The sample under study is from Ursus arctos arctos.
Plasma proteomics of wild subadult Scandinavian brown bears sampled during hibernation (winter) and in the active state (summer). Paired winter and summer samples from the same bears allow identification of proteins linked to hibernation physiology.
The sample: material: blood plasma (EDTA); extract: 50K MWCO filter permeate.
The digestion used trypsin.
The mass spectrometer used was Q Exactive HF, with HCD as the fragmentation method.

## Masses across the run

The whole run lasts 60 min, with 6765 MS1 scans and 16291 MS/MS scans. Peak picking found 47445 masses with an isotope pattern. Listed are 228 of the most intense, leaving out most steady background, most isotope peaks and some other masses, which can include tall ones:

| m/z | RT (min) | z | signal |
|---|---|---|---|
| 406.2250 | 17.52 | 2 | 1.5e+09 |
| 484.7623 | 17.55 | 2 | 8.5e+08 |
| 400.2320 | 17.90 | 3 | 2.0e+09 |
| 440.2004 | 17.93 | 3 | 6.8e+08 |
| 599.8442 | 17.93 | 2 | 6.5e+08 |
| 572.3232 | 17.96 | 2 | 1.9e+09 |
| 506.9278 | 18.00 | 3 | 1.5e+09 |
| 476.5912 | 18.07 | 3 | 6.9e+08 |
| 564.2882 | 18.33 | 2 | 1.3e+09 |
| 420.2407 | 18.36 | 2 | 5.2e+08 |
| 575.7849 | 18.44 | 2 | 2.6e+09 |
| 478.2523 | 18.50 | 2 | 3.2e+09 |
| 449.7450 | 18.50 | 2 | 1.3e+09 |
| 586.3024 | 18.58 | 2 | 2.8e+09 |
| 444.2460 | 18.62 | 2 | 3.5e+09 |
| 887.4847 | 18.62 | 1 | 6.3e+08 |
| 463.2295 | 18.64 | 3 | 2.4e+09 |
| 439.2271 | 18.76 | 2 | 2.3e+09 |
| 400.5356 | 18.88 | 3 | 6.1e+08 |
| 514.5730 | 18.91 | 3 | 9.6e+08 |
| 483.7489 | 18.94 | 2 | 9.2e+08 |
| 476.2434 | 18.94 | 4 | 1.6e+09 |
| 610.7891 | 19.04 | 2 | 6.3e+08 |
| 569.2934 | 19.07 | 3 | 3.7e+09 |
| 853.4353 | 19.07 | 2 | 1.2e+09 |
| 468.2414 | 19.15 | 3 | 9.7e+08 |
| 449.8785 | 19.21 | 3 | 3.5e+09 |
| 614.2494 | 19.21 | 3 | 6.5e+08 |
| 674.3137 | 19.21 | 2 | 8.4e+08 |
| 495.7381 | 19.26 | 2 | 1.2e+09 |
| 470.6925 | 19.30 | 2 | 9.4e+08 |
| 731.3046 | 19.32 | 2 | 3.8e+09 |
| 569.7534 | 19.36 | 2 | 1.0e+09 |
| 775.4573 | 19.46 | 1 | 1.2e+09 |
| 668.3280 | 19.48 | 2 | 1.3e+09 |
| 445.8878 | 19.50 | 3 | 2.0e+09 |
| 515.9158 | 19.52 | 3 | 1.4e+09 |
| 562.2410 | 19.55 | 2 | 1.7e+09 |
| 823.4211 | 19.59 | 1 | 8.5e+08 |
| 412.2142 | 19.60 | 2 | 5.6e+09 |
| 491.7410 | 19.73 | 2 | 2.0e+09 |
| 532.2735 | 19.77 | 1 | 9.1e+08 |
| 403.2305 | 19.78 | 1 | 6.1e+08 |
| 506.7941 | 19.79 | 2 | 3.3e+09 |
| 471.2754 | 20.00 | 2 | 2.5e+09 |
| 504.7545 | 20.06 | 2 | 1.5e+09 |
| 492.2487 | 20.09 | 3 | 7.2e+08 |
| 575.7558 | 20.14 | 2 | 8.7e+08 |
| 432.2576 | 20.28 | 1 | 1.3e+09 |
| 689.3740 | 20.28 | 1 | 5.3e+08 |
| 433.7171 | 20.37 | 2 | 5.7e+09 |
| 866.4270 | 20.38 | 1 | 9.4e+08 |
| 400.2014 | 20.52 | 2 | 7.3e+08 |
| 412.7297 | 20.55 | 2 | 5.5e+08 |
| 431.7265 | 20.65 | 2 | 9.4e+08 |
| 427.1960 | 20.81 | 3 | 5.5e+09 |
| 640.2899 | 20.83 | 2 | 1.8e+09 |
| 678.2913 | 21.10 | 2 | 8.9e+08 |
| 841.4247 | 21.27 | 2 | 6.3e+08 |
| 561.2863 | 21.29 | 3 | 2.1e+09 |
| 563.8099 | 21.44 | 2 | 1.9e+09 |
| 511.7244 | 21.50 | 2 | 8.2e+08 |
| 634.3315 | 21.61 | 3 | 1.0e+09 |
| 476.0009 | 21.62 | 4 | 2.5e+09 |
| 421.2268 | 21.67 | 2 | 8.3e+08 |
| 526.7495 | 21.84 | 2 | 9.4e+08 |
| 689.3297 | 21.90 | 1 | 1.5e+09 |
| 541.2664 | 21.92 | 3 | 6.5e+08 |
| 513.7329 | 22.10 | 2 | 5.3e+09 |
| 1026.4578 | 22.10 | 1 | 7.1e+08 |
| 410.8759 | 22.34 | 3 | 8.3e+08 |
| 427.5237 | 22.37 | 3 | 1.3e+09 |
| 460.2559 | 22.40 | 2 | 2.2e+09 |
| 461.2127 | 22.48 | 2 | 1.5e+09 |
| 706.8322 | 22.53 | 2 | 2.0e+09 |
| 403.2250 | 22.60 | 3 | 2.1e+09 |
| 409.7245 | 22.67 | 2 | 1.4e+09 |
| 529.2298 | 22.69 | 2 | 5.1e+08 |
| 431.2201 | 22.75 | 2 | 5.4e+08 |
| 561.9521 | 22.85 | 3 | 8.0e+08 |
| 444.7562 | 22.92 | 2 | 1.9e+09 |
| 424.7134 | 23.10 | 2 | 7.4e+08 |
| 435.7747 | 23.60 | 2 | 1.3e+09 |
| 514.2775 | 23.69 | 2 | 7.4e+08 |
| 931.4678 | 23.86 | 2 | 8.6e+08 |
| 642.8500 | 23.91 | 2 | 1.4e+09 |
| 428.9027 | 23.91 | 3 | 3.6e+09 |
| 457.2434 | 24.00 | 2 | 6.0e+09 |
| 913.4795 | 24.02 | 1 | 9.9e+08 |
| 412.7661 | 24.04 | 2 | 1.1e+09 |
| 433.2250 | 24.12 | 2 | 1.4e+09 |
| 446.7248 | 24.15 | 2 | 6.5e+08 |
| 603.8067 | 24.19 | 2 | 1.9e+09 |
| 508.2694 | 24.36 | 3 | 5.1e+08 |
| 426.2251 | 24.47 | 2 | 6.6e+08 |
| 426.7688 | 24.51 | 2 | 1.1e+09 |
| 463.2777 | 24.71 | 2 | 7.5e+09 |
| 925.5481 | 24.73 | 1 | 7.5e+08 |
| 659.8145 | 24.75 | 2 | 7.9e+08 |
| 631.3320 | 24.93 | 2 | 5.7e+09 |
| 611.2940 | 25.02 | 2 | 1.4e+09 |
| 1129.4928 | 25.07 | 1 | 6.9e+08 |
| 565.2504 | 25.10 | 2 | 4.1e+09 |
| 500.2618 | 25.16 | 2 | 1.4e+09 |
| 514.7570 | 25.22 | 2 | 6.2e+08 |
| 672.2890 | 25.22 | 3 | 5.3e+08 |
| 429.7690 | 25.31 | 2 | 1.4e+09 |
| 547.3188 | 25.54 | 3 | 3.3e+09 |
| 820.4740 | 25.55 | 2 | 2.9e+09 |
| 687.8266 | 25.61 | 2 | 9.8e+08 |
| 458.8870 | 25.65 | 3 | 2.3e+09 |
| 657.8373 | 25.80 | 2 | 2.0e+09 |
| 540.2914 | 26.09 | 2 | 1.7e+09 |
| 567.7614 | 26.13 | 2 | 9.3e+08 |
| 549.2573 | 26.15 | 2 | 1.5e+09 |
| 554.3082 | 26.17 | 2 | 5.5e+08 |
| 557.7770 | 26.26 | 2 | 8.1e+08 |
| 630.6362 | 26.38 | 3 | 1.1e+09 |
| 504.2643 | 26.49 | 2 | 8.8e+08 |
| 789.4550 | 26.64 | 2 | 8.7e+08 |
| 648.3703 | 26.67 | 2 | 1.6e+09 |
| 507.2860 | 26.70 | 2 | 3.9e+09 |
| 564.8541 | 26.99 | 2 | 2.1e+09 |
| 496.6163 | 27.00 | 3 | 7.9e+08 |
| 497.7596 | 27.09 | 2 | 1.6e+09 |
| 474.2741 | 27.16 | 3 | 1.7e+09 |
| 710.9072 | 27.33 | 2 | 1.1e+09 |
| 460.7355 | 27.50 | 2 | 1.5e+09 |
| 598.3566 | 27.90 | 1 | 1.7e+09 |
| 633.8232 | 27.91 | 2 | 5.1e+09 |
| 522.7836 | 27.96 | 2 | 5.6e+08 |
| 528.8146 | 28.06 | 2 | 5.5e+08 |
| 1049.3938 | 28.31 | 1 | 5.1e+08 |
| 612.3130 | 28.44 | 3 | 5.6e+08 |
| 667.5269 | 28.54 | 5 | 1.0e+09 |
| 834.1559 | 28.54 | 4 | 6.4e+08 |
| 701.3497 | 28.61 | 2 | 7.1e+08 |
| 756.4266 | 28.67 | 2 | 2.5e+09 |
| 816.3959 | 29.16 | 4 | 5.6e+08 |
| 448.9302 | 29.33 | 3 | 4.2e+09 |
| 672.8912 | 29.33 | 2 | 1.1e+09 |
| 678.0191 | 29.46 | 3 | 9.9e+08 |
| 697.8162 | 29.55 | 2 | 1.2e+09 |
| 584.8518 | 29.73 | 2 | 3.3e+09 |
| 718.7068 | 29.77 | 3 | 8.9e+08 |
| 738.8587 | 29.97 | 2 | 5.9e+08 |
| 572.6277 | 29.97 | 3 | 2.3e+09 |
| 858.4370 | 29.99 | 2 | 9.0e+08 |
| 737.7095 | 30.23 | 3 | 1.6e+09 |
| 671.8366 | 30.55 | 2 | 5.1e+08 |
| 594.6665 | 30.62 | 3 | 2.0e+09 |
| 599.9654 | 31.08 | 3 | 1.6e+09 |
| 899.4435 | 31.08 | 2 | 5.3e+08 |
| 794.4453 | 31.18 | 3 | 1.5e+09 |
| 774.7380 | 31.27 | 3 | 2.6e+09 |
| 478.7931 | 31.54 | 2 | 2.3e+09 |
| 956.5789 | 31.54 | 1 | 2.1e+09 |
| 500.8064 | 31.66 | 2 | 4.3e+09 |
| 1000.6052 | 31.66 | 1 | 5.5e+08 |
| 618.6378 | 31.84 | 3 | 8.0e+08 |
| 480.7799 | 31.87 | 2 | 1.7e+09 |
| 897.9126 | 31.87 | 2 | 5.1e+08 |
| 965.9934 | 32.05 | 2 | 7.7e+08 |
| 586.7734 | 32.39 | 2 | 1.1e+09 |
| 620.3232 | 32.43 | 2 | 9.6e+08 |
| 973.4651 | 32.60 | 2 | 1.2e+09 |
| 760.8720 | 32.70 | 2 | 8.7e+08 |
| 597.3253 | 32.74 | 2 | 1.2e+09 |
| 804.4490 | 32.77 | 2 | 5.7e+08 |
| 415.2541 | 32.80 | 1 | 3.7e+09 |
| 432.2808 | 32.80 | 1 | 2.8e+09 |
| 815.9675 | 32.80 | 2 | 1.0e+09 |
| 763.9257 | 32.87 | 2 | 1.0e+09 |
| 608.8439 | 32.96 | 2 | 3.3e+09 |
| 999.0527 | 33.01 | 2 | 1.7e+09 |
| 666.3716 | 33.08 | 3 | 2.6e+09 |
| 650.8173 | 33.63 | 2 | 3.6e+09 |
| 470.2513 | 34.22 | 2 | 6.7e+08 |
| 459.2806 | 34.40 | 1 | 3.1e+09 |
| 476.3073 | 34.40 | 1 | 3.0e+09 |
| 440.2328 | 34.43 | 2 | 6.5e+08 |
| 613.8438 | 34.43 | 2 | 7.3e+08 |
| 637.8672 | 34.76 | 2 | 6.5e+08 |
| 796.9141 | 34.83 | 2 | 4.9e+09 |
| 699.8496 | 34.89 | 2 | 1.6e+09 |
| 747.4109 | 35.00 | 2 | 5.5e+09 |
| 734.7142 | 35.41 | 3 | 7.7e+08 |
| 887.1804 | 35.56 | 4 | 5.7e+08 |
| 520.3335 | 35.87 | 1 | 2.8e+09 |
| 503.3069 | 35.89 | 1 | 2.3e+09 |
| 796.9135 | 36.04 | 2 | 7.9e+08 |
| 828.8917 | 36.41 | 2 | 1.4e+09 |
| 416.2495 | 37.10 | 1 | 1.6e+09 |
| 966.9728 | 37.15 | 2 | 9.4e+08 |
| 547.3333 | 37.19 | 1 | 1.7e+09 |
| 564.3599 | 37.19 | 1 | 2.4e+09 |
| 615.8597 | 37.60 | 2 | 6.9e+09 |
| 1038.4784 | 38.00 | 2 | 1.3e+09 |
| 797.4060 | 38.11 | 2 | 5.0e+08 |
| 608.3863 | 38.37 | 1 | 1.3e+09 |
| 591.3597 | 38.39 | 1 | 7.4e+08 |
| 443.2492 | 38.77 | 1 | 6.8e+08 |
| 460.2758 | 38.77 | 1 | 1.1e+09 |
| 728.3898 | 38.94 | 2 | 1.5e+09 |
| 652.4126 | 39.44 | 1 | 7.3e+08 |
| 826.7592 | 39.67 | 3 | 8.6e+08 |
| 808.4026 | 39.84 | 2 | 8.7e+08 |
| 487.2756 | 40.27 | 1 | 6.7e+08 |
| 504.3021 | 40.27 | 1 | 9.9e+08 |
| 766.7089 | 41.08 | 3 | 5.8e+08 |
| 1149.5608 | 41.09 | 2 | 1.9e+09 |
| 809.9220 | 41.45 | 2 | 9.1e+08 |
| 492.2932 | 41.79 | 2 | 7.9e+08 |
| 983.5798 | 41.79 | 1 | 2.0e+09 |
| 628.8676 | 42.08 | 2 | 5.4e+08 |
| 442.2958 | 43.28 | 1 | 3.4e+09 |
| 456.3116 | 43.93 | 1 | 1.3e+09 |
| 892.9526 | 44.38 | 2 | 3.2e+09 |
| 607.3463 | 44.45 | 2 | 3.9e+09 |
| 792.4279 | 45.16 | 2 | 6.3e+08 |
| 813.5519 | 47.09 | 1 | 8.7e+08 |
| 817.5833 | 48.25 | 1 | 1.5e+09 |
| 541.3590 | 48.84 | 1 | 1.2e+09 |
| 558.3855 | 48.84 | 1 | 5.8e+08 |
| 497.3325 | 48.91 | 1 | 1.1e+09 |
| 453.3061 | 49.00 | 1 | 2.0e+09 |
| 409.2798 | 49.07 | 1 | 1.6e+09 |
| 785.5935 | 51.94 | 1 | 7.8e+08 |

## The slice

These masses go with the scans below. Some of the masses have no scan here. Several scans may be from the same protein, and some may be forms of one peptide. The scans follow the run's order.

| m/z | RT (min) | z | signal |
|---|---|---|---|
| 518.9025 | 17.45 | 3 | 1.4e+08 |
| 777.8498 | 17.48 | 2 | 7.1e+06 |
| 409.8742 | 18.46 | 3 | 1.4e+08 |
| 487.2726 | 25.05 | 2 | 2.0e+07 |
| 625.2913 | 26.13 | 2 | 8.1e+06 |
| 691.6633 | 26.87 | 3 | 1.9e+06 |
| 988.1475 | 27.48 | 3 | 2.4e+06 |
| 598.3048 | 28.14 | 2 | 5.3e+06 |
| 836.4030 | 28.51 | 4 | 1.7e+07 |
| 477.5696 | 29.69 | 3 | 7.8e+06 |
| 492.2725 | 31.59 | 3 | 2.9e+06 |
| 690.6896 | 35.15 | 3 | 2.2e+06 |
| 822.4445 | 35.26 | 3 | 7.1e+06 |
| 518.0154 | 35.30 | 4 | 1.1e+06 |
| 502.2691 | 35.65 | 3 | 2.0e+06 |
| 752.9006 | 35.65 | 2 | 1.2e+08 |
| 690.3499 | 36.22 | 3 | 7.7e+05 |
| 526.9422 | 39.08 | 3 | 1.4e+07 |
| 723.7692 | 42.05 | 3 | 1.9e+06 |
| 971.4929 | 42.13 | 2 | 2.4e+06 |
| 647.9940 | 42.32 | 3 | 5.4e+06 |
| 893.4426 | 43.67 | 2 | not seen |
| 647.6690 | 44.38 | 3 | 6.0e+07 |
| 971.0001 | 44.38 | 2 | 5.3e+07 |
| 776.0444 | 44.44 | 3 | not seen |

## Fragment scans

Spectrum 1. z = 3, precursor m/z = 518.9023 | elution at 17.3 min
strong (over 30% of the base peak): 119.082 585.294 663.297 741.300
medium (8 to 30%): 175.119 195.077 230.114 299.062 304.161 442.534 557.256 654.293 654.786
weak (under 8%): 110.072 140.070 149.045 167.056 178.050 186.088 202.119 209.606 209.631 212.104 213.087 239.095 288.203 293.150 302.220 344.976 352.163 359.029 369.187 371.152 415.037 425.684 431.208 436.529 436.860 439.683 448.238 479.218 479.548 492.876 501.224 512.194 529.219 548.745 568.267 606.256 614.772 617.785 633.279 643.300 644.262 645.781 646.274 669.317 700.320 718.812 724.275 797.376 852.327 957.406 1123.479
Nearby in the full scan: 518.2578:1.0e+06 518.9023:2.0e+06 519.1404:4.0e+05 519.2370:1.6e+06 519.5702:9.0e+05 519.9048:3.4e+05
Proposed sequence: TQPDRC[Carbamidomethyl]PDHC[Carbamidomethyl]LR (99%)
Source protein: Apolipoprotein A-II (APOA2, A0A384CVS6, Ursus maritimus)
What each peak is: [(175.119, "y1"), (288.203, "y2"), (448.238, "y3"), (585.294, "y4"), (293.150, "y4^2+"), (700.320, "y5"), (797.376, "y6"), (957.406, "y7"), (557.256, "y8^2+"), (614.772, "y9^2+"), (663.297, "y10^2+"), (442.534, "y10^3+"), (230.114, "b2"), (431.208, "y3-NH3"), (568.267, "y4-NH3"), (548.745, "y8-NH3^2+"), (606.256, "y9-NH3^2+"), (654.293, "y10-H2O^2+"), (654.786, "y10-NH3^2+"), (718.812, "y11-NH3^2+"), (212.104, "b2-H2O"), (213.087, "b2-NH3"), (741.300, "b6-NH3"), (371.152, "b6-NH3^2+"), (202.119, "a2"), (369.187, "internal PDR"), (529.219, "internal PDRC[Carbamidomethyl]"), (110.072, "H immonium")]

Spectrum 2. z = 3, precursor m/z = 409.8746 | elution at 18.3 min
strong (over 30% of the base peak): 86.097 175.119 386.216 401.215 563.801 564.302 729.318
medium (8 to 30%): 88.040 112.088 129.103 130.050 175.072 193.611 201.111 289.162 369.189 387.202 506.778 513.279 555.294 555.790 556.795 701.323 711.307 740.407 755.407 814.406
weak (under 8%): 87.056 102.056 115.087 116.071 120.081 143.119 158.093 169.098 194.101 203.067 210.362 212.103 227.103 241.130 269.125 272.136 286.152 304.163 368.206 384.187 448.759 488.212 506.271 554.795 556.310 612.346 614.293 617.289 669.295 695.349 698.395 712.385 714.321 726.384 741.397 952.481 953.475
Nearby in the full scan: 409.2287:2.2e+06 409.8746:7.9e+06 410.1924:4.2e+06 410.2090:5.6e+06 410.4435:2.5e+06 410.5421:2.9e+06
Proposed sequence: DTDRPSGIPNR (75%)
What each peak is: [(175.119, "y1"), (289.162, "y2"), (386.216, "y3"), (193.611, "y3^2+"), (740.407, "y7"), (448.759, "y8^2+"), (506.271, "y9^2+"), (556.795, "y10^2+"), (488.212, "b4"), (729.318, "b7"), (158.093, "y1-NH3"), (272.136, "y2-NH3"), (368.206, "y3-H2O"), (369.189, "y3-NH3"), (711.307, "b7-H2O"), (88.040, "a1"), (701.323, "a7"), (212.103, "internal PN"), (86.097, "L/I immonium"), (87.056, "N immonium"), (112.088, "R-NH3 immonium")]

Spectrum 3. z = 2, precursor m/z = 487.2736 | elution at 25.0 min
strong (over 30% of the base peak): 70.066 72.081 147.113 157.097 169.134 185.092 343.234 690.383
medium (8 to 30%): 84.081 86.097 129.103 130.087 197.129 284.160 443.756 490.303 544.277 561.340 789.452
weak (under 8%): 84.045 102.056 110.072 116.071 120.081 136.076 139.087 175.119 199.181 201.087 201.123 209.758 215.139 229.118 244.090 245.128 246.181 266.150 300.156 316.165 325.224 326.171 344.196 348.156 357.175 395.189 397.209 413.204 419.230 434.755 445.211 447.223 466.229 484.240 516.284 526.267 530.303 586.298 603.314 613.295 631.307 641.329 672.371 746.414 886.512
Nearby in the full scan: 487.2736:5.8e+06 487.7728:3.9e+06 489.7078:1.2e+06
Proposed sequence: SPVEAFPVK (99%)
Source protein: Fetuin B (FETUB, A0A452RLE8, Ursus americanus)
What each peak is: [(147.113, "y1"), (246.181, "y2"), (343.234, "y3"), (490.303, "y4"), (561.340, "y5"), (690.383, "y6"), (789.452, "y7"), (886.512, "y8"), (443.756, "y8^2+"), (185.092, "b2"), (284.160, "b3"), (413.204, "b4"), (484.240, "b5"), (631.307, "b6"), (129.103, "y1-H2O"), (130.087, "y1-NH3"), (325.224, "y3-H2O"), (672.371, "y6-H2O"), (434.755, "y8-H2O^2+"), (266.150, "b3-H2O"), (395.189, "b4-H2O"), (466.229, "b5-H2O"), (613.295, "b6-H2O"), (157.097, "a2"), (603.314, "a6"), (169.134, "internal PV-CO"), (197.129, "internal PV"), (201.087, "internal EA"), (201.123, "internal VE-CO"), (229.118, "internal VE"), (245.128, "internal FP"), (300.156, "internal VEA"), (316.165, "internal AFP"), (326.171, "internal PVE"), (344.196, "internal FPV"), (348.156, "internal EAF"), (397.209, "internal PVEA"), (445.211, "internal EAFP"), (447.223, "internal VEAF"), (544.277, "internal PVEAF"), (641.329, "internal PVEAFP"), (70.066, "P immonium"), (72.081, "V immonium"), (84.045, "E-H2O immonium"), (84.081, "K-NH3 immonium"), (102.056, "E immonium"), (120.081, "F immonium")]

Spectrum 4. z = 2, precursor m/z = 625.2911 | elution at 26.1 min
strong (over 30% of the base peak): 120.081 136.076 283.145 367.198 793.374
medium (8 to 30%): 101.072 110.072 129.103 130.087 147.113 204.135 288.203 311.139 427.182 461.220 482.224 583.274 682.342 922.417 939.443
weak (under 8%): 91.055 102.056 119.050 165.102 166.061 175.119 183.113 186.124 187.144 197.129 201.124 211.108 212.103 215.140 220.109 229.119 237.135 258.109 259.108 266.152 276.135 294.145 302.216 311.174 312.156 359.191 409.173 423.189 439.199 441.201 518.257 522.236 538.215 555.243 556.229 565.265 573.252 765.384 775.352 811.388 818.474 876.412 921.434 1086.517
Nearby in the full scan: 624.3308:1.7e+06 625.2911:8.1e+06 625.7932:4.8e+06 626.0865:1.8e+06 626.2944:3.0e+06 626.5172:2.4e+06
Proposed sequence: YFQT[Formyl]VTDYGK (90%)
Source protein: Apolipoprotein A-II (APOA2, A0A384CVS6, Ursus maritimus)
What each peak is: [(147.113, "y1"), (204.135, "y2"), (367.198, "y3"), (482.224, "y4"), (583.274, "y5"), (682.342, "y6"), (811.388, "y7"), (939.443, "y8"), (1086.517, "y9"), (311.139, "b2"), (439.199, "b3"), (129.103, "y1-H2O"), (130.087, "y1-NH3"), (186.124, "y2-H2O"), (565.265, "y5-H2O"), (793.374, "y7-H2O"), (921.434, "y8-H2O"), (922.417, "y8-NH3"), (461.220, "y8-H2O^2+"), (283.145, "a2"), (183.113, "internal VT-H2O"), (201.124, "internal VT"), (211.108, "internal T[Formyl]V-H2O"), (229.119, "internal T[Formyl]V"), (258.109, "internal QT[Formyl]"), (276.135, "internal FQ"), (101.072, "Q immonium"), (120.081, "F immonium"), (136.076, "Y immonium")]

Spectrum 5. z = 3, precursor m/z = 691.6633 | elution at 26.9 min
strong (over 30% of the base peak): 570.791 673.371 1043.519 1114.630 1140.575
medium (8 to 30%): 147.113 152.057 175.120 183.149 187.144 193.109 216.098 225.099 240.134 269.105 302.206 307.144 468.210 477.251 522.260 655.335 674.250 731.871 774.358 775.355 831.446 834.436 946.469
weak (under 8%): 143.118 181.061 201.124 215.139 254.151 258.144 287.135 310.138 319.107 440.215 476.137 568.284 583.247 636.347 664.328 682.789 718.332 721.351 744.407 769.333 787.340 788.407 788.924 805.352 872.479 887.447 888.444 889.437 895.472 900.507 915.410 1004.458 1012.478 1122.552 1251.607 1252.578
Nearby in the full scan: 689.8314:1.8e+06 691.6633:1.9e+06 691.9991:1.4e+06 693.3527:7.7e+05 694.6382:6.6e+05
Proposed sequence: SQASSC[Carbamidomethyl]ALQPPDSAPVGLC[Carbamidomethyl]K (99%)
Source protein: Fetuin B (FETUB, A0A452RLE8, Ursus americanus)
What each peak is: [(147.113, "y1"), (307.144, "y2"), (477.251, "y4"), (673.371, "y6"), (744.407, "y7"), (831.446, "y8"), (946.469, "y9"), (1043.519, "y10"), (522.260, "y10^2+"), (1140.575, "y11"), (570.791, "y11^2+"), (216.098, "b2"), (287.135, "b3"), (805.352, "b8"), (1251.607, "y12-NH3"), (787.340, "b8-H2O"), (254.151, "internal PVG"), (310.138, "internal PPD"), (319.107, "internal SC[Carbamidomethyl]A"), (468.210, "internal PPDSA")]

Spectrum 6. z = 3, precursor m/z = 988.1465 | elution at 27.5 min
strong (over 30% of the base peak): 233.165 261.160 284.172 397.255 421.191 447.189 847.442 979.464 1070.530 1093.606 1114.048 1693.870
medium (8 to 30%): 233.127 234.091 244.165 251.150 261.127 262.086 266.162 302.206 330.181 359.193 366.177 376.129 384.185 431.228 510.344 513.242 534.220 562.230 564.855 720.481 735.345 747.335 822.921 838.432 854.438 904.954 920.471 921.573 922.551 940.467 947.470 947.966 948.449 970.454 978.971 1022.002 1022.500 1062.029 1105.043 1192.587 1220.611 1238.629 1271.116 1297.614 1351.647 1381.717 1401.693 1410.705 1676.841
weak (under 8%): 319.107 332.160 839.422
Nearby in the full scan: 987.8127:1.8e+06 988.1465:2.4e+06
Proposed sequence: FLC[Carbamidomethyl]TGGVSPYADPNTC[Carbamidomethyl]KGDSGGPLIIHK isolated at M+1 (99%)
Source protein: Complement factor B (CFB, A0A452SH51, Ursus americanus)
What each peak is: [(284.172, "y2"), (397.255, "y3"), (510.344, "y4"), (720.481, "y6"), (1093.606, "y11"), (1381.717, "y13"), (1693.870, "y16"), (847.442, "y16^2+"), (904.954, "y17^2+"), (940.467, "y18^2+"), (1022.002, "y19^2+"), (1070.530, "y20^2+"), (1114.048, "y21^2+"), (1220.611, "y24^2+"), (1271.116, "y25^2+"), (261.160, "b2"), (421.191, "b3"), (735.345, "b7"), (266.162, "y2-H2O"), (1676.841, "y16-NH3"), (838.432, "y16-H2O^2+"), (1062.029, "y20-NH3^2+"), (1105.043, "y21-H2O^2+"), (233.165, "a2"), (234.091, "internal C[Carbamidomethyl]T-CO"), (251.150, "internal IH"), (262.086, "internal C[Carbamidomethyl]T"), (319.107, "internal C[Carbamidomethyl]TG"), (332.160, "internal PYA"), (376.129, "internal NTC[Carbamidomethyl]"), (447.189, "internal PYAD"), (1022.500, "y19^2+ isotope")]

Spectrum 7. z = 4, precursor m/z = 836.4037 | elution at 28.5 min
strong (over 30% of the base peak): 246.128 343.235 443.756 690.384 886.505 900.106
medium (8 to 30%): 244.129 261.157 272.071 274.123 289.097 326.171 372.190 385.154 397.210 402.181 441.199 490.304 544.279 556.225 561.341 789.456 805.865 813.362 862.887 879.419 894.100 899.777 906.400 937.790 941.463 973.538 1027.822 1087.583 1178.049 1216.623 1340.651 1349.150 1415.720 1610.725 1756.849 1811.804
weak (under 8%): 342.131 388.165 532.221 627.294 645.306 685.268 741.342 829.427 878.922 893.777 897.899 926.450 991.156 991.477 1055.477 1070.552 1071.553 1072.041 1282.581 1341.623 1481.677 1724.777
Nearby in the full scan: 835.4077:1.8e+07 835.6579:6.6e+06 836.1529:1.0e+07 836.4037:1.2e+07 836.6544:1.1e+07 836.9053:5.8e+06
Proposed sequence: GSVQC[Carbamidomethyl]LPDLDDEKKPEDAQENSPVEAFPVK isolated at M+1 (99%)
Source protein: Fetuin B (FETUB, A0A452RLE8, Ursus americanus)
What each peak is: [(343.235, "y3"), (490.304, "y4"), (561.341, "y5"), (690.384, "y6"), (789.456, "y7"), (886.505, "y8"), (443.756, "y8^2+"), (973.538, "y9"), (1087.583, "y10"), (1216.623, "y11"), (1415.720, "y13"), (1756.849, "y16"), (878.922, "y16^2+"), (1071.553, "y19^2+"), (1349.150, "y24^2+"), (899.777, "y24^3+"), (244.129, "b3"), (372.190, "b4"), (532.221, "b5"), (645.306, "b6"), (1070.552, "y10-NH3"), (1178.049, "y21-NH3^2+"), (1340.651, "y24-NH3^2+"), (627.294, "b6-H2O"), (246.128, "internal C[Carbamidomethyl]L-CO"), (274.123, "internal C[Carbamidomethyl]L"), (289.097, "internal QC[Carbamidomethyl]"), (326.171, "internal LPD"), (342.131, "internal PED"), (388.165, "internal VQC[Carbamidomethyl]"), (397.210, "internal PVEA"), (402.181, "internal QC[Carbamidomethyl]L"), (441.199, "internal PDLD"), (544.279, "internal PVEAF"), (556.225, "internal PDLDD"), (685.268, "internal PDLDDE"), (879.419, "y16^2+ isotope"), (900.106, "y24^3+ isotope")]

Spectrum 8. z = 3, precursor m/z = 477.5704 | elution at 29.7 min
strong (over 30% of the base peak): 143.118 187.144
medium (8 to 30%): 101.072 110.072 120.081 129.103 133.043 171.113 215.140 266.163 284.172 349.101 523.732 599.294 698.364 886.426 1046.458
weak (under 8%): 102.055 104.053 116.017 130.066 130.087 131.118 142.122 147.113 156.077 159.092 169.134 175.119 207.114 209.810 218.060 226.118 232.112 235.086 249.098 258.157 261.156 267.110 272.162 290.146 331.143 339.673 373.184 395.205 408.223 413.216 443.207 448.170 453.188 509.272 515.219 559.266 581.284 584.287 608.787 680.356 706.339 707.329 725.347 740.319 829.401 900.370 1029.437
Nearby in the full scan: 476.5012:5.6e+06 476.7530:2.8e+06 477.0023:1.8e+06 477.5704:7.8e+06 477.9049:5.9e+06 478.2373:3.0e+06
Proposed sequence: TLGLC[Carbamidomethyl]GMVWEHK (99%)
Source protein: Complement factor B (CFB, A0A452SH51, Ursus americanus)
What each peak is: [(147.113, "y1"), (284.172, "y2"), (413.216, "y3"), (207.114, "y3^2+"), (599.294, "y4"), (698.364, "y5"), (829.401, "y6"), (886.426, "y7"), (1046.458, "y8"), (523.732, "y8^2+"), (608.787, "y10^2+"), (215.140, "b2"), (272.162, "b3"), (129.103, "y1-H2O"), (130.087, "y1-NH3"), (266.163, "y2-H2O"), (395.205, "y3-H2O"), (581.284, "y4-H2O"), (680.356, "y5-H2O"), (1029.437, "y8-NH3"), (515.219, "y8-NH3^2+"), (584.287, "b6-H2O"), (187.144, "a2"), (143.118, "internal LG-CO"), (171.113, "internal LG"), (218.060, "internal C[Carbamidomethyl]G"), (249.098, "internal EH-H2O"), (267.110, "internal EH"), (331.143, "internal GLC[Carbamidomethyl]"), (349.101, "internal C[Carbamidomethyl]GM"), (448.170, "internal C[Carbamidomethyl]GMV"), (453.188, "internal WEH"), (102.055, "E immonium"), (104.053, "M immonium"), (110.072, "H immonium"), (133.043, "C(cam) immonium"), (159.092, "W immonium")]

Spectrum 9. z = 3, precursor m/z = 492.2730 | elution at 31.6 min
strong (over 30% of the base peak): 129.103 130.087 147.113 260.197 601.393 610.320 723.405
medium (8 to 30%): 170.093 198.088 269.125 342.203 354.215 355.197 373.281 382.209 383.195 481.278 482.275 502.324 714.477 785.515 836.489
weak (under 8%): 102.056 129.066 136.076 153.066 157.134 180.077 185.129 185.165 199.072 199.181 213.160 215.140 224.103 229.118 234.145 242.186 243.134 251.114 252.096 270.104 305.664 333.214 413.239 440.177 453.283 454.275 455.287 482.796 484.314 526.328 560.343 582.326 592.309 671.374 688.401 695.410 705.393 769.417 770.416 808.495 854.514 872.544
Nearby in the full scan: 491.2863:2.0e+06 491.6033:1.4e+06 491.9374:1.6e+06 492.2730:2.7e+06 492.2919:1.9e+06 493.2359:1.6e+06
Proposed sequence: QAEELTLQNLVSK isolated at M+2 (75%)
Source protein: Apolipoprotein A-II (APOA2, A0A384CVS6, Ursus maritimus), if the peptide is right
What each peak is: [(147.113, "y1"), (234.145, "y2"), (333.214, "y3"), (560.343, "y5"), (688.401, "y6"), (129.103, "y1-H2O"), (130.087, "y1-NH3"), (215.140, "y4-NH3^2+"), (671.374, "y6-NH3"), (440.177, "b4-H2O"), (102.056, "E immonium")]

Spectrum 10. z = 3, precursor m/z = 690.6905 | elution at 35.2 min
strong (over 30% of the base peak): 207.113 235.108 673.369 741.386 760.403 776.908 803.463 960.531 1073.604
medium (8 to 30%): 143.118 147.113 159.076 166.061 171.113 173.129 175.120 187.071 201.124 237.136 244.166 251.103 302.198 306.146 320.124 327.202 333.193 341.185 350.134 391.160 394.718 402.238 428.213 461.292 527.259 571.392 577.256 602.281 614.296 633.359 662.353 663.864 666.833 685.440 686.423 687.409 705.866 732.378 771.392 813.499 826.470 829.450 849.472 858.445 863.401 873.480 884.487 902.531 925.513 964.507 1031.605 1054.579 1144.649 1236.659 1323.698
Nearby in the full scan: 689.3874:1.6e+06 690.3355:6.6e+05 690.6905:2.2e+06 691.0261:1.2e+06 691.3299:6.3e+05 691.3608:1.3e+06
Proposed sequence: KTEGIHEFYDYDVALIR isolated at M+1 (65%)
Source protein: Complement factor B (CFB, A0A452SH51, Ursus americanus), if the peptide is right
What each peak is: [(175.120, "y1"), (571.392, "y5"), (686.423, "y6"), (849.472, "y7"), (964.507, "y8"), (341.185, "b3-H2O"), (602.281, "b10-NH3^2+")]

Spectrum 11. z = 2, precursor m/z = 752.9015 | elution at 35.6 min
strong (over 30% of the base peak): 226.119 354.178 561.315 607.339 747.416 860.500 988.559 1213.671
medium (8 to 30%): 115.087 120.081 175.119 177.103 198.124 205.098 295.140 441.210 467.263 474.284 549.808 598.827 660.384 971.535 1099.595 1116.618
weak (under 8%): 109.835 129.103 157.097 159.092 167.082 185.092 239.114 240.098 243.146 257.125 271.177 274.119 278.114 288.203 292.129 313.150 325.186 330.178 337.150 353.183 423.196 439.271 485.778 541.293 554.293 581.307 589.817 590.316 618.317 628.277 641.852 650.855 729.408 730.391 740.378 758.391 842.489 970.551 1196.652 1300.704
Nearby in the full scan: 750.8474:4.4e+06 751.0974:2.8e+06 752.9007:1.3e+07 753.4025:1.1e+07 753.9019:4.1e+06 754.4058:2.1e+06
Proposed sequence: GFSPQQISVSWLR (99%)
Source protein: Ig mu chain C region (IGHM, A0A452RQZ0, Ursus americanus)
What each peak is: [(175.119, "y1"), (288.203, "y2"), (474.284, "y3"), (561.315, "y4"), (660.384, "y5"), (747.416, "y6"), (860.500, "y7"), (988.559, "y8"), (1116.618, "y9"), (1213.671, "y10"), (607.339, "y10^2+"), (1300.704, "y11"), (650.855, "y11^2+"), (205.098, "b2"), (292.129, "b3"), (758.391, "b7"), (271.177, "y2-NH3"), (729.408, "y6-H2O"), (730.391, "y6-NH3"), (842.489, "y7-H2O"), (970.551, "y8-H2O"), (971.535, "y8-NH3"), (485.778, "y8-H2O^2+"), (1099.595, "y9-NH3"), (549.808, "y9-H2O^2+"), (1196.652, "y10-NH3"), (598.827, "y10-NH3^2+"), (641.852, "y11-H2O^2+"), (274.119, "b3-H2O"), (628.277, "b6-NH3"), (740.378, "b7-H2O"), (177.103, "a2"), (157.097, "internal SP-CO"), (167.082, "internal SP-H2O"), (185.092, "internal SP"), (198.124, "internal PQ-CO"), (226.119, "internal PQ"), (257.125, "internal QQ"), (295.140, "internal SPQ-H2O"), (313.150, "internal SPQ"), (354.178, "internal PQQ"), (441.210, "internal SPQQ"), (467.263, "internal PQQI"), (554.293, "internal PQQIS"), (120.081, "F immonium"), (159.092, "W immonium")]

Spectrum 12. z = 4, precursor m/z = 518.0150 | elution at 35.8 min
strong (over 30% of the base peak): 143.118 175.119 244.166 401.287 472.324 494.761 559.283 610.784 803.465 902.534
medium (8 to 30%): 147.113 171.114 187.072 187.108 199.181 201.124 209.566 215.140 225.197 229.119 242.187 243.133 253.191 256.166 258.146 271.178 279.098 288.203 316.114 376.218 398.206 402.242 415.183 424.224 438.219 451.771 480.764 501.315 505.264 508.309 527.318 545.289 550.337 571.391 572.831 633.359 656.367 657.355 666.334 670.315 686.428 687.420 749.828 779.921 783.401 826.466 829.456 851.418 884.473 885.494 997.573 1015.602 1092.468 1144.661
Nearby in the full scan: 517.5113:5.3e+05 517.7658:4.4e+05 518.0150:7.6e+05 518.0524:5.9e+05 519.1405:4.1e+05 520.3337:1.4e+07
Proposed sequence: KTEGIHEFYDYDVALIR (99%)
Source protein: Complement factor B (CFB, A0A452SH51, Ursus americanus)
What each peak is: [(175.119, "y1"), (288.203, "y2"), (401.287, "y3"), (472.324, "y4"), (571.391, "y5"), (398.206, "b7^2+"), (610.784, "b10^2+"), (749.828, "b12^2+"), (271.178, "y2-NH3")]

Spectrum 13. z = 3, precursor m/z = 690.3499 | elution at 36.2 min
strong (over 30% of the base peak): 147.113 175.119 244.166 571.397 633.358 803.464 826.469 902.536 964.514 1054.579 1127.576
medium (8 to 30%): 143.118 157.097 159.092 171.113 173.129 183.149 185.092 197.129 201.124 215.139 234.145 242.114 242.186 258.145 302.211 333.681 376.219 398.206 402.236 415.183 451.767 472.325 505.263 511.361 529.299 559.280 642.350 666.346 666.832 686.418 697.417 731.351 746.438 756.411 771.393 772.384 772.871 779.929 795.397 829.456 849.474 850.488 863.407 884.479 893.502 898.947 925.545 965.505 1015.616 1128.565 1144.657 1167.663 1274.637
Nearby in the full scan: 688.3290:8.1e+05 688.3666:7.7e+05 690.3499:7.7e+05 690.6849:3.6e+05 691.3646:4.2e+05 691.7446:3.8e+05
Same neutral mass as scan 12, in a different charge state and at about the same time. Recurring here: that scan's b7^2+, y1, y4 and y5.
Proposed sequence: KTEGIHEFYDYDVALIR (99%)
Source protein: Complement factor B (CFB, A0A452SH51, Ursus americanus)
What each peak is: [(175.119, "y1"), (472.325, "y4"), (571.397, "y5"), (686.418, "y6"), (849.474, "y7"), (964.514, "y8"), (1127.576, "y9"), (1274.637, "y10"), (529.299, "b5"), (666.346, "b6"), (333.681, "b6^2+"), (795.397, "b7"), (398.206, "b7^2+")]

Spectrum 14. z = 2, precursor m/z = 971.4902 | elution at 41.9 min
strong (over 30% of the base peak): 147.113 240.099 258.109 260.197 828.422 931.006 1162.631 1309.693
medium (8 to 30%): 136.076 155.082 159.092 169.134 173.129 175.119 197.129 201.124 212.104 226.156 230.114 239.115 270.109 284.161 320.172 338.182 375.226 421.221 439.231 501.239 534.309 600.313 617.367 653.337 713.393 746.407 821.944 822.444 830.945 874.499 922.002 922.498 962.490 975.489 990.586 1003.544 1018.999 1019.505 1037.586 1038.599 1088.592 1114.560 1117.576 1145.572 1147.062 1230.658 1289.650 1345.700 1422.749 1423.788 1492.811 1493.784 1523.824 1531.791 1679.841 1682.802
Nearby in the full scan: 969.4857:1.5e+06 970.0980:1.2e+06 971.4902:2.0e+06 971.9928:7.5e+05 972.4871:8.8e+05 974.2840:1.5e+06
Proposed sequence: RAGTDVIN[Deamidated]FLSNFMDLK (99%)
Source protein: Apolipoprotein A-II (APOA2, A0A384CVS6, Ursus maritimus)
What each peak is: [(147.113, "y1"), (260.197, "y2"), (375.226, "y3"), (653.337, "y5"), (1114.560, "y9"), (501.239, "b5"), (600.313, "b6"), (713.393, "b7"), (828.422, "b8"), (975.489, "b9"), (1088.592, "b10"), (1289.650, "b12"), (1682.802, "b15"), (962.490, "p-H2O^2+"), (212.104, "internal AGT-H2O"), (230.114, "internal AGT")]

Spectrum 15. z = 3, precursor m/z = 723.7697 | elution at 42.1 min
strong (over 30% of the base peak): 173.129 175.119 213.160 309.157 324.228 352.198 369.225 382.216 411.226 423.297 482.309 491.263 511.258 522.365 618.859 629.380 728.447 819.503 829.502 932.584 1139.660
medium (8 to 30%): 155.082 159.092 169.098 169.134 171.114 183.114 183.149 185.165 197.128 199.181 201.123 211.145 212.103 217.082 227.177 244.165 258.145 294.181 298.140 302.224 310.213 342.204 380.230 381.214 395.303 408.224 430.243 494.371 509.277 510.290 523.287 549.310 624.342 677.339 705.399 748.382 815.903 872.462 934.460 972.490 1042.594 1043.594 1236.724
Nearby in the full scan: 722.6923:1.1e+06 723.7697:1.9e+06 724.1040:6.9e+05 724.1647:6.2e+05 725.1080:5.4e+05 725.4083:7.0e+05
Proposed sequence: VPILVPAELPPNVTVFIPPR isolated at M+1 (99%)
Source protein: Ig mu chain C region (IGHM, A0A452RQZ0, Ursus americanus)
What each peak is: [(175.119, "y1"), (369.225, "y3"), (482.309, "y4"), (629.380, "y5"), (728.447, "y6"), (829.502, "y7"), (1139.660, "y10"), (1236.724, "y11"), (618.859, "y11^2+"), (197.128, "b2"), (310.213, "b3"), (423.297, "b4"), (522.365, "b5"), (819.503, "b8"), (932.584, "b9"), (352.198, "y3-NH3"), (169.134, "a2"), (395.303, "a4"), (494.371, "a5"), (169.098, "internal PA"), (173.129, "internal VT-CO"), (183.114, "internal VT-H2O"), (183.149, "internal PI-CO"), (185.165, "internal LV-CO"), (199.181, "internal IL-CO"), (201.123, "internal VT"), (211.145, "internal PI"), (212.103, "internal PN"), (213.160, "internal LV"), (227.177, "internal IL"), (298.140, "internal PAE"), (309.157, "internal PPN"), (324.228, "internal PIL"), (408.224, "internal PPNV"), (411.226, "internal PAEL"), (509.277, "internal PPNVT")]

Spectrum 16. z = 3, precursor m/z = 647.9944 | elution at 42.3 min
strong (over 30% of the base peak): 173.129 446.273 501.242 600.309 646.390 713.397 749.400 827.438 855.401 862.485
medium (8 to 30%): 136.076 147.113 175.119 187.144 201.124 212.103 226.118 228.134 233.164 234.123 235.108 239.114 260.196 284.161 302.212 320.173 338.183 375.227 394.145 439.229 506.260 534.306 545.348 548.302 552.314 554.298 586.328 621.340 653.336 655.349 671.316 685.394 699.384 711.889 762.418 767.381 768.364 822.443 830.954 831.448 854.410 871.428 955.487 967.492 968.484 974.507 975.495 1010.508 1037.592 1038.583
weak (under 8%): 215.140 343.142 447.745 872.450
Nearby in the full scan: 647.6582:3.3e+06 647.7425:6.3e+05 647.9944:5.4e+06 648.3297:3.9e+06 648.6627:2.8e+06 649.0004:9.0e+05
Same neutral mass as scan 14, in a different charge state and at about the same time. A modification may sit on another residue here, which would move the fragments between the two sites. Recurring here: that scan's b5, b6, b7, y1, y2, y3 and y5.
Proposed sequence: RAGTDVINFLSN[Deamidated]FMDLK (90%)
Source protein: Apolipoprotein A-II (APOA2, A0A384CVS6, Ursus maritimus)
What each peak is: [(147.113, "y1"), (260.196, "y2"), (375.227, "y3"), (506.260, "y4"), (653.336, "y5"), (768.364, "y6"), (855.401, "y7"), (968.484, "y8"), (501.242, "b5"), (600.309, "b6"), (713.397, "b7"), (827.438, "b8"), (974.507, "b9"), (394.145, "internal N[Deamidated]FM")]

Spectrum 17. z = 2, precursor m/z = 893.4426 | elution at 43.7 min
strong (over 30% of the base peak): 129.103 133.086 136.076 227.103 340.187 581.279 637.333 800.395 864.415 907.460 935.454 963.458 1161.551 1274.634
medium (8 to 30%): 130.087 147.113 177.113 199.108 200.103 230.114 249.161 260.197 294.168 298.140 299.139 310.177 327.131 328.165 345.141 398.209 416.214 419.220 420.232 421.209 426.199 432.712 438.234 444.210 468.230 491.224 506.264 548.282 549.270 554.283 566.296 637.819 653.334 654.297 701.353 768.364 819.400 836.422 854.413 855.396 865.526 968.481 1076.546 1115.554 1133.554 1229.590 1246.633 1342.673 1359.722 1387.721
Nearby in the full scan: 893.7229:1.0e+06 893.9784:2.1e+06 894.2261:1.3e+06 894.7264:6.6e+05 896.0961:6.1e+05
Compared with scan 16, the neutral mass is about 156.09 Da lighter. Recurring here: scan 16's y1, y2, y4, y5, y6, y7 and y8. Moved by the same mass: scan 16's b6 to 444.210 (b5 here).
Proposed sequence: AGTDVINFLSN[Deamidated]FMDLK (99%)
Source protein: Apolipoprotein A-II (APOA2, A0A384CVS6, Ursus maritimus)
What each peak is: [(147.113, "y1"), (260.197, "y2"), (506.264, "y4"), (653.334, "y5"), (768.364, "y6"), (855.396, "y7"), (968.481, "y8"), (1115.554, "y9"), (1229.590, "y10"), (1342.673, "y11"), (230.114, "b3"), (345.141, "b4"), (444.210, "b5"), (1133.554, "b11"), (129.103, "y1-H2O"), (130.087, "y1-NH3"), (549.270, "y9-H2O^2+"), (327.131, "b4-H2O"), (426.199, "b5-H2O"), (800.395, "b8-H2O"), (416.214, "a5")]

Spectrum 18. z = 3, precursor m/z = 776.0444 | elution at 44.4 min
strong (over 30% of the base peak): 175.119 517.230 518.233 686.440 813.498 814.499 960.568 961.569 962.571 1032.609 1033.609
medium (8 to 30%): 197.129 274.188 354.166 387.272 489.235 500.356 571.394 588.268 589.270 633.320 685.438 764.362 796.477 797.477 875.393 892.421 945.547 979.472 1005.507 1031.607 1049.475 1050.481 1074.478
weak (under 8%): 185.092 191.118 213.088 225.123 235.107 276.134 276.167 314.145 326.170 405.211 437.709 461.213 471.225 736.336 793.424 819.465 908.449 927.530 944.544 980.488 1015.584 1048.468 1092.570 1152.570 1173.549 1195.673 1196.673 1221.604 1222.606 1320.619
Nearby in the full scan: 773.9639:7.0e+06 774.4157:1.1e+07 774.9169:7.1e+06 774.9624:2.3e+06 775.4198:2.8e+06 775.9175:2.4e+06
Proposed sequence: VKDMENLEDVFIQMLDETR isolated at M+1 (99%)
Source protein: Complement factor B (CFB, A0A452SH51, Ursus americanus)
What each peak is: [(175.119, "y1"), (276.167, "y2"), (405.211, "y3"), (633.320, "y5"), (764.362, "y6"), (892.421, "y7"), (1005.507, "y8"), (1152.570, "y9"), (1049.475, "y17^2+"), (1074.478, "b9"), (1173.549, "b10"), (1320.619, "b11"), (875.393, "y7-NH3"), (437.709, "y7-H2O^2+"), (326.170, "b3-NH3"), (471.225, "b8-H2O^2+")]

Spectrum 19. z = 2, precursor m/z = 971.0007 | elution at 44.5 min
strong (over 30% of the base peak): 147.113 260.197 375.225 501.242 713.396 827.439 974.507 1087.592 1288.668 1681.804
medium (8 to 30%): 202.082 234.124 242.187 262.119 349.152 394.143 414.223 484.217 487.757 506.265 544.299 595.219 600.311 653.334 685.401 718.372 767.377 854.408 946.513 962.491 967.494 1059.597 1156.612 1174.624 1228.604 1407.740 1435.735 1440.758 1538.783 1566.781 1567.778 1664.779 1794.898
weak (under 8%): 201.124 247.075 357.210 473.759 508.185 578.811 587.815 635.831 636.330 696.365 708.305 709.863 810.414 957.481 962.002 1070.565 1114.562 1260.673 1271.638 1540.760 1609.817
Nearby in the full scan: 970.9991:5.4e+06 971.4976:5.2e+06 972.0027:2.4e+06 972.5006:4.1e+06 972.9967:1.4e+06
Relative to scan 16, this peptide measures about 0.97 Da lighter. The peaks in common include scan 16's b7, b8, b9, y1, y2, y3, y4 and y5. Shifted by that mass: scan 16's y6 to 767.377, y7 to 854.408, y8 to 967.494.
Proposed sequence: RAGTDVINFLSNFMDLK (99%)
Source protein: Apolipoprotein A-II (APOA2, A0A384CVS6, Ursus maritimus)
What each peak is: [(147.113, "y1"), (260.197, "y2"), (375.225, "y3"), (506.265, "y4"), (653.334, "y5"), (767.377, "y6"), (854.408, "y7"), (967.494, "y8"), (1114.562, "y9"), (1228.604, "y10"), (1440.758, "y12"), (501.242, "b5"), (600.311, "b6"), (713.396, "b7"), (827.439, "b8"), (414.223, "b8^2+"), (974.507, "b9"), (487.757, "b9^2+"), (1087.592, "b10"), (544.299, "b10^2+"), (1174.624, "b11"), (587.815, "b11^2+"), (1288.668, "b12"), (1435.735, "b13"), (718.372, "b13^2+"), (1566.781, "b14"), (1681.804, "b15"), (1794.898, "b16"), (242.187, "y2-H2O"), (357.210, "y3-H2O"), (484.217, "b5-NH3"), (696.365, "b7-NH3"), (810.414, "b8-NH3"), (957.481, "b9-NH3"), (1070.565, "b10-NH3"), (1156.612, "b11-H2O"), (578.811, "b11-H2O^2+"), (1271.638, "b12-NH3"), (635.831, "b12-H2O^2+"), (636.330, "b12-NH3^2+"), (709.863, "b13-NH3^2+"), (1664.779, "b15-NH3"), (685.401, "a7"), (946.513, "a9"), (1059.597, "a10"), (1260.673, "a12"), (1407.740, "a13"), (1538.783, "a14"), (962.002, "p-H2O^2+"), (962.491, "p-NH3^2+"), (201.124, "internal LS"), (202.082, "internal SN"), (234.124, "internal NF-CO"), (247.075, "internal MD"), (262.119, "internal NF"), (349.152, "internal SNF"), (394.143, "internal FMD"), (508.185, "internal NFMD"), (1567.778, "b14 isotope")]

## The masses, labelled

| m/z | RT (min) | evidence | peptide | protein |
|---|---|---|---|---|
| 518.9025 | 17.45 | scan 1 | TQPDRC[Carbamidomethyl]PDHC[Carbamidomethyl]LR | APOA2 |
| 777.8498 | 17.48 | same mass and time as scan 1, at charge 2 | TQPDRC[Carbamidomethyl]PDHC[Carbamidomethyl]LR | APOA2 |
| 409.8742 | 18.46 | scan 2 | DTDRPSGIPNR (uncertain) | - |
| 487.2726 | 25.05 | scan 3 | SPVEAFPVK | FETUB |
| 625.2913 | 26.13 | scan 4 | YFQT[Formyl]VTDYGK | APOA2 |
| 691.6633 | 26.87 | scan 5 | SQASSC[Carbamidomethyl]ALQPPDSAPVGLC[Carbamidomethyl]K | FETUB |
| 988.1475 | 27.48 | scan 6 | FLC[Carbamidomethyl]TGGVSPYADPNTC[Carbamidomethyl]KGDSGGPLIIHK isolated at M+1 | CFB |
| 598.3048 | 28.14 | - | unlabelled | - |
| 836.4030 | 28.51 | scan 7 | GSVQC[Carbamidomethyl]LPDLDDEKKPEDAQENSPVEAFPVK isolated at M+1 | FETUB |
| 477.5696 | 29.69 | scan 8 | TLGLC[Carbamidomethyl]GMVWEHK | CFB |
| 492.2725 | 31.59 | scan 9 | QAEELTLQNLVSK isolated at M+2 (uncertain) | APOA2, if the peptide is right |
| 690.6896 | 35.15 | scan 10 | KTEGIHEFYDYDVALIR isolated at M+1 (uncertain) | CFB, if the peptide is right |
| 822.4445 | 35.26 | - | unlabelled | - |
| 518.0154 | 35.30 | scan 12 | KTEGIHEFYDYDVALIR | CFB |
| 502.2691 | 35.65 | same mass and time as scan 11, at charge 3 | GFSPQQISVSWLR | IGHM |
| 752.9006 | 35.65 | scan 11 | GFSPQQISVSWLR | IGHM |
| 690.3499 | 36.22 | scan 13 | KTEGIHEFYDYDVALIR | CFB |
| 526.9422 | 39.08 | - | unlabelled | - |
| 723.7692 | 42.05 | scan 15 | VPILVPAELPPNVTVFIPPR isolated at M+1 | IGHM |
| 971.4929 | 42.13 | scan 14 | RAGTDVIN[Deamidated]FLSNFMDLK | APOA2 |
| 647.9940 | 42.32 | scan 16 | RAGTDVINFLSN[Deamidated]FMDLK | APOA2 |
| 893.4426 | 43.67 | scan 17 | AGTDVINFLSN[Deamidated]FMDLK | APOA2 |
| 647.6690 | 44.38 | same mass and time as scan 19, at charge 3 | RAGTDVINFLSNFMDLK | APOA2 |
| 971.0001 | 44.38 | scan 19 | RAGTDVINFLSNFMDLK | APOA2 |
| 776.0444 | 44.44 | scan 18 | VKDMENLEDVFIQMLDETR isolated at M+1 | CFB |

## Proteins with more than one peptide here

- Scans 1, 4, 14, 16, 17 and 19: 4 peptides of Apolipoprotein A-II (APOA2, A0A384CVS6, Ursus maritimus). These scans cover residues 37-46 and 78-106 of its 111 residues. Scan 9 may belong here too.
- Scans 3, 5 and 7: 3 peptides of Fetuin B (FETUB, A0A452RLE8, Ursus americanus). These scans cover residues 218-237 and 302-331 of its 386 residues.
- Scans 6, 8, 12, 13 and 18: 4 peptides of Complement factor B (CFB, A0A452SH51, Ursus americanus). These scans cover residues 455-485, 565-581 and 684-711 of its 768 residues. Scan 10 may belong here too.
- Scans 11 and 15: 2 peptides of Ig mu chain C region (IGHM, A0A452RQZ0, Ursus americanus). These scans cover residues 78-97 and 116-128 of its 480 residues.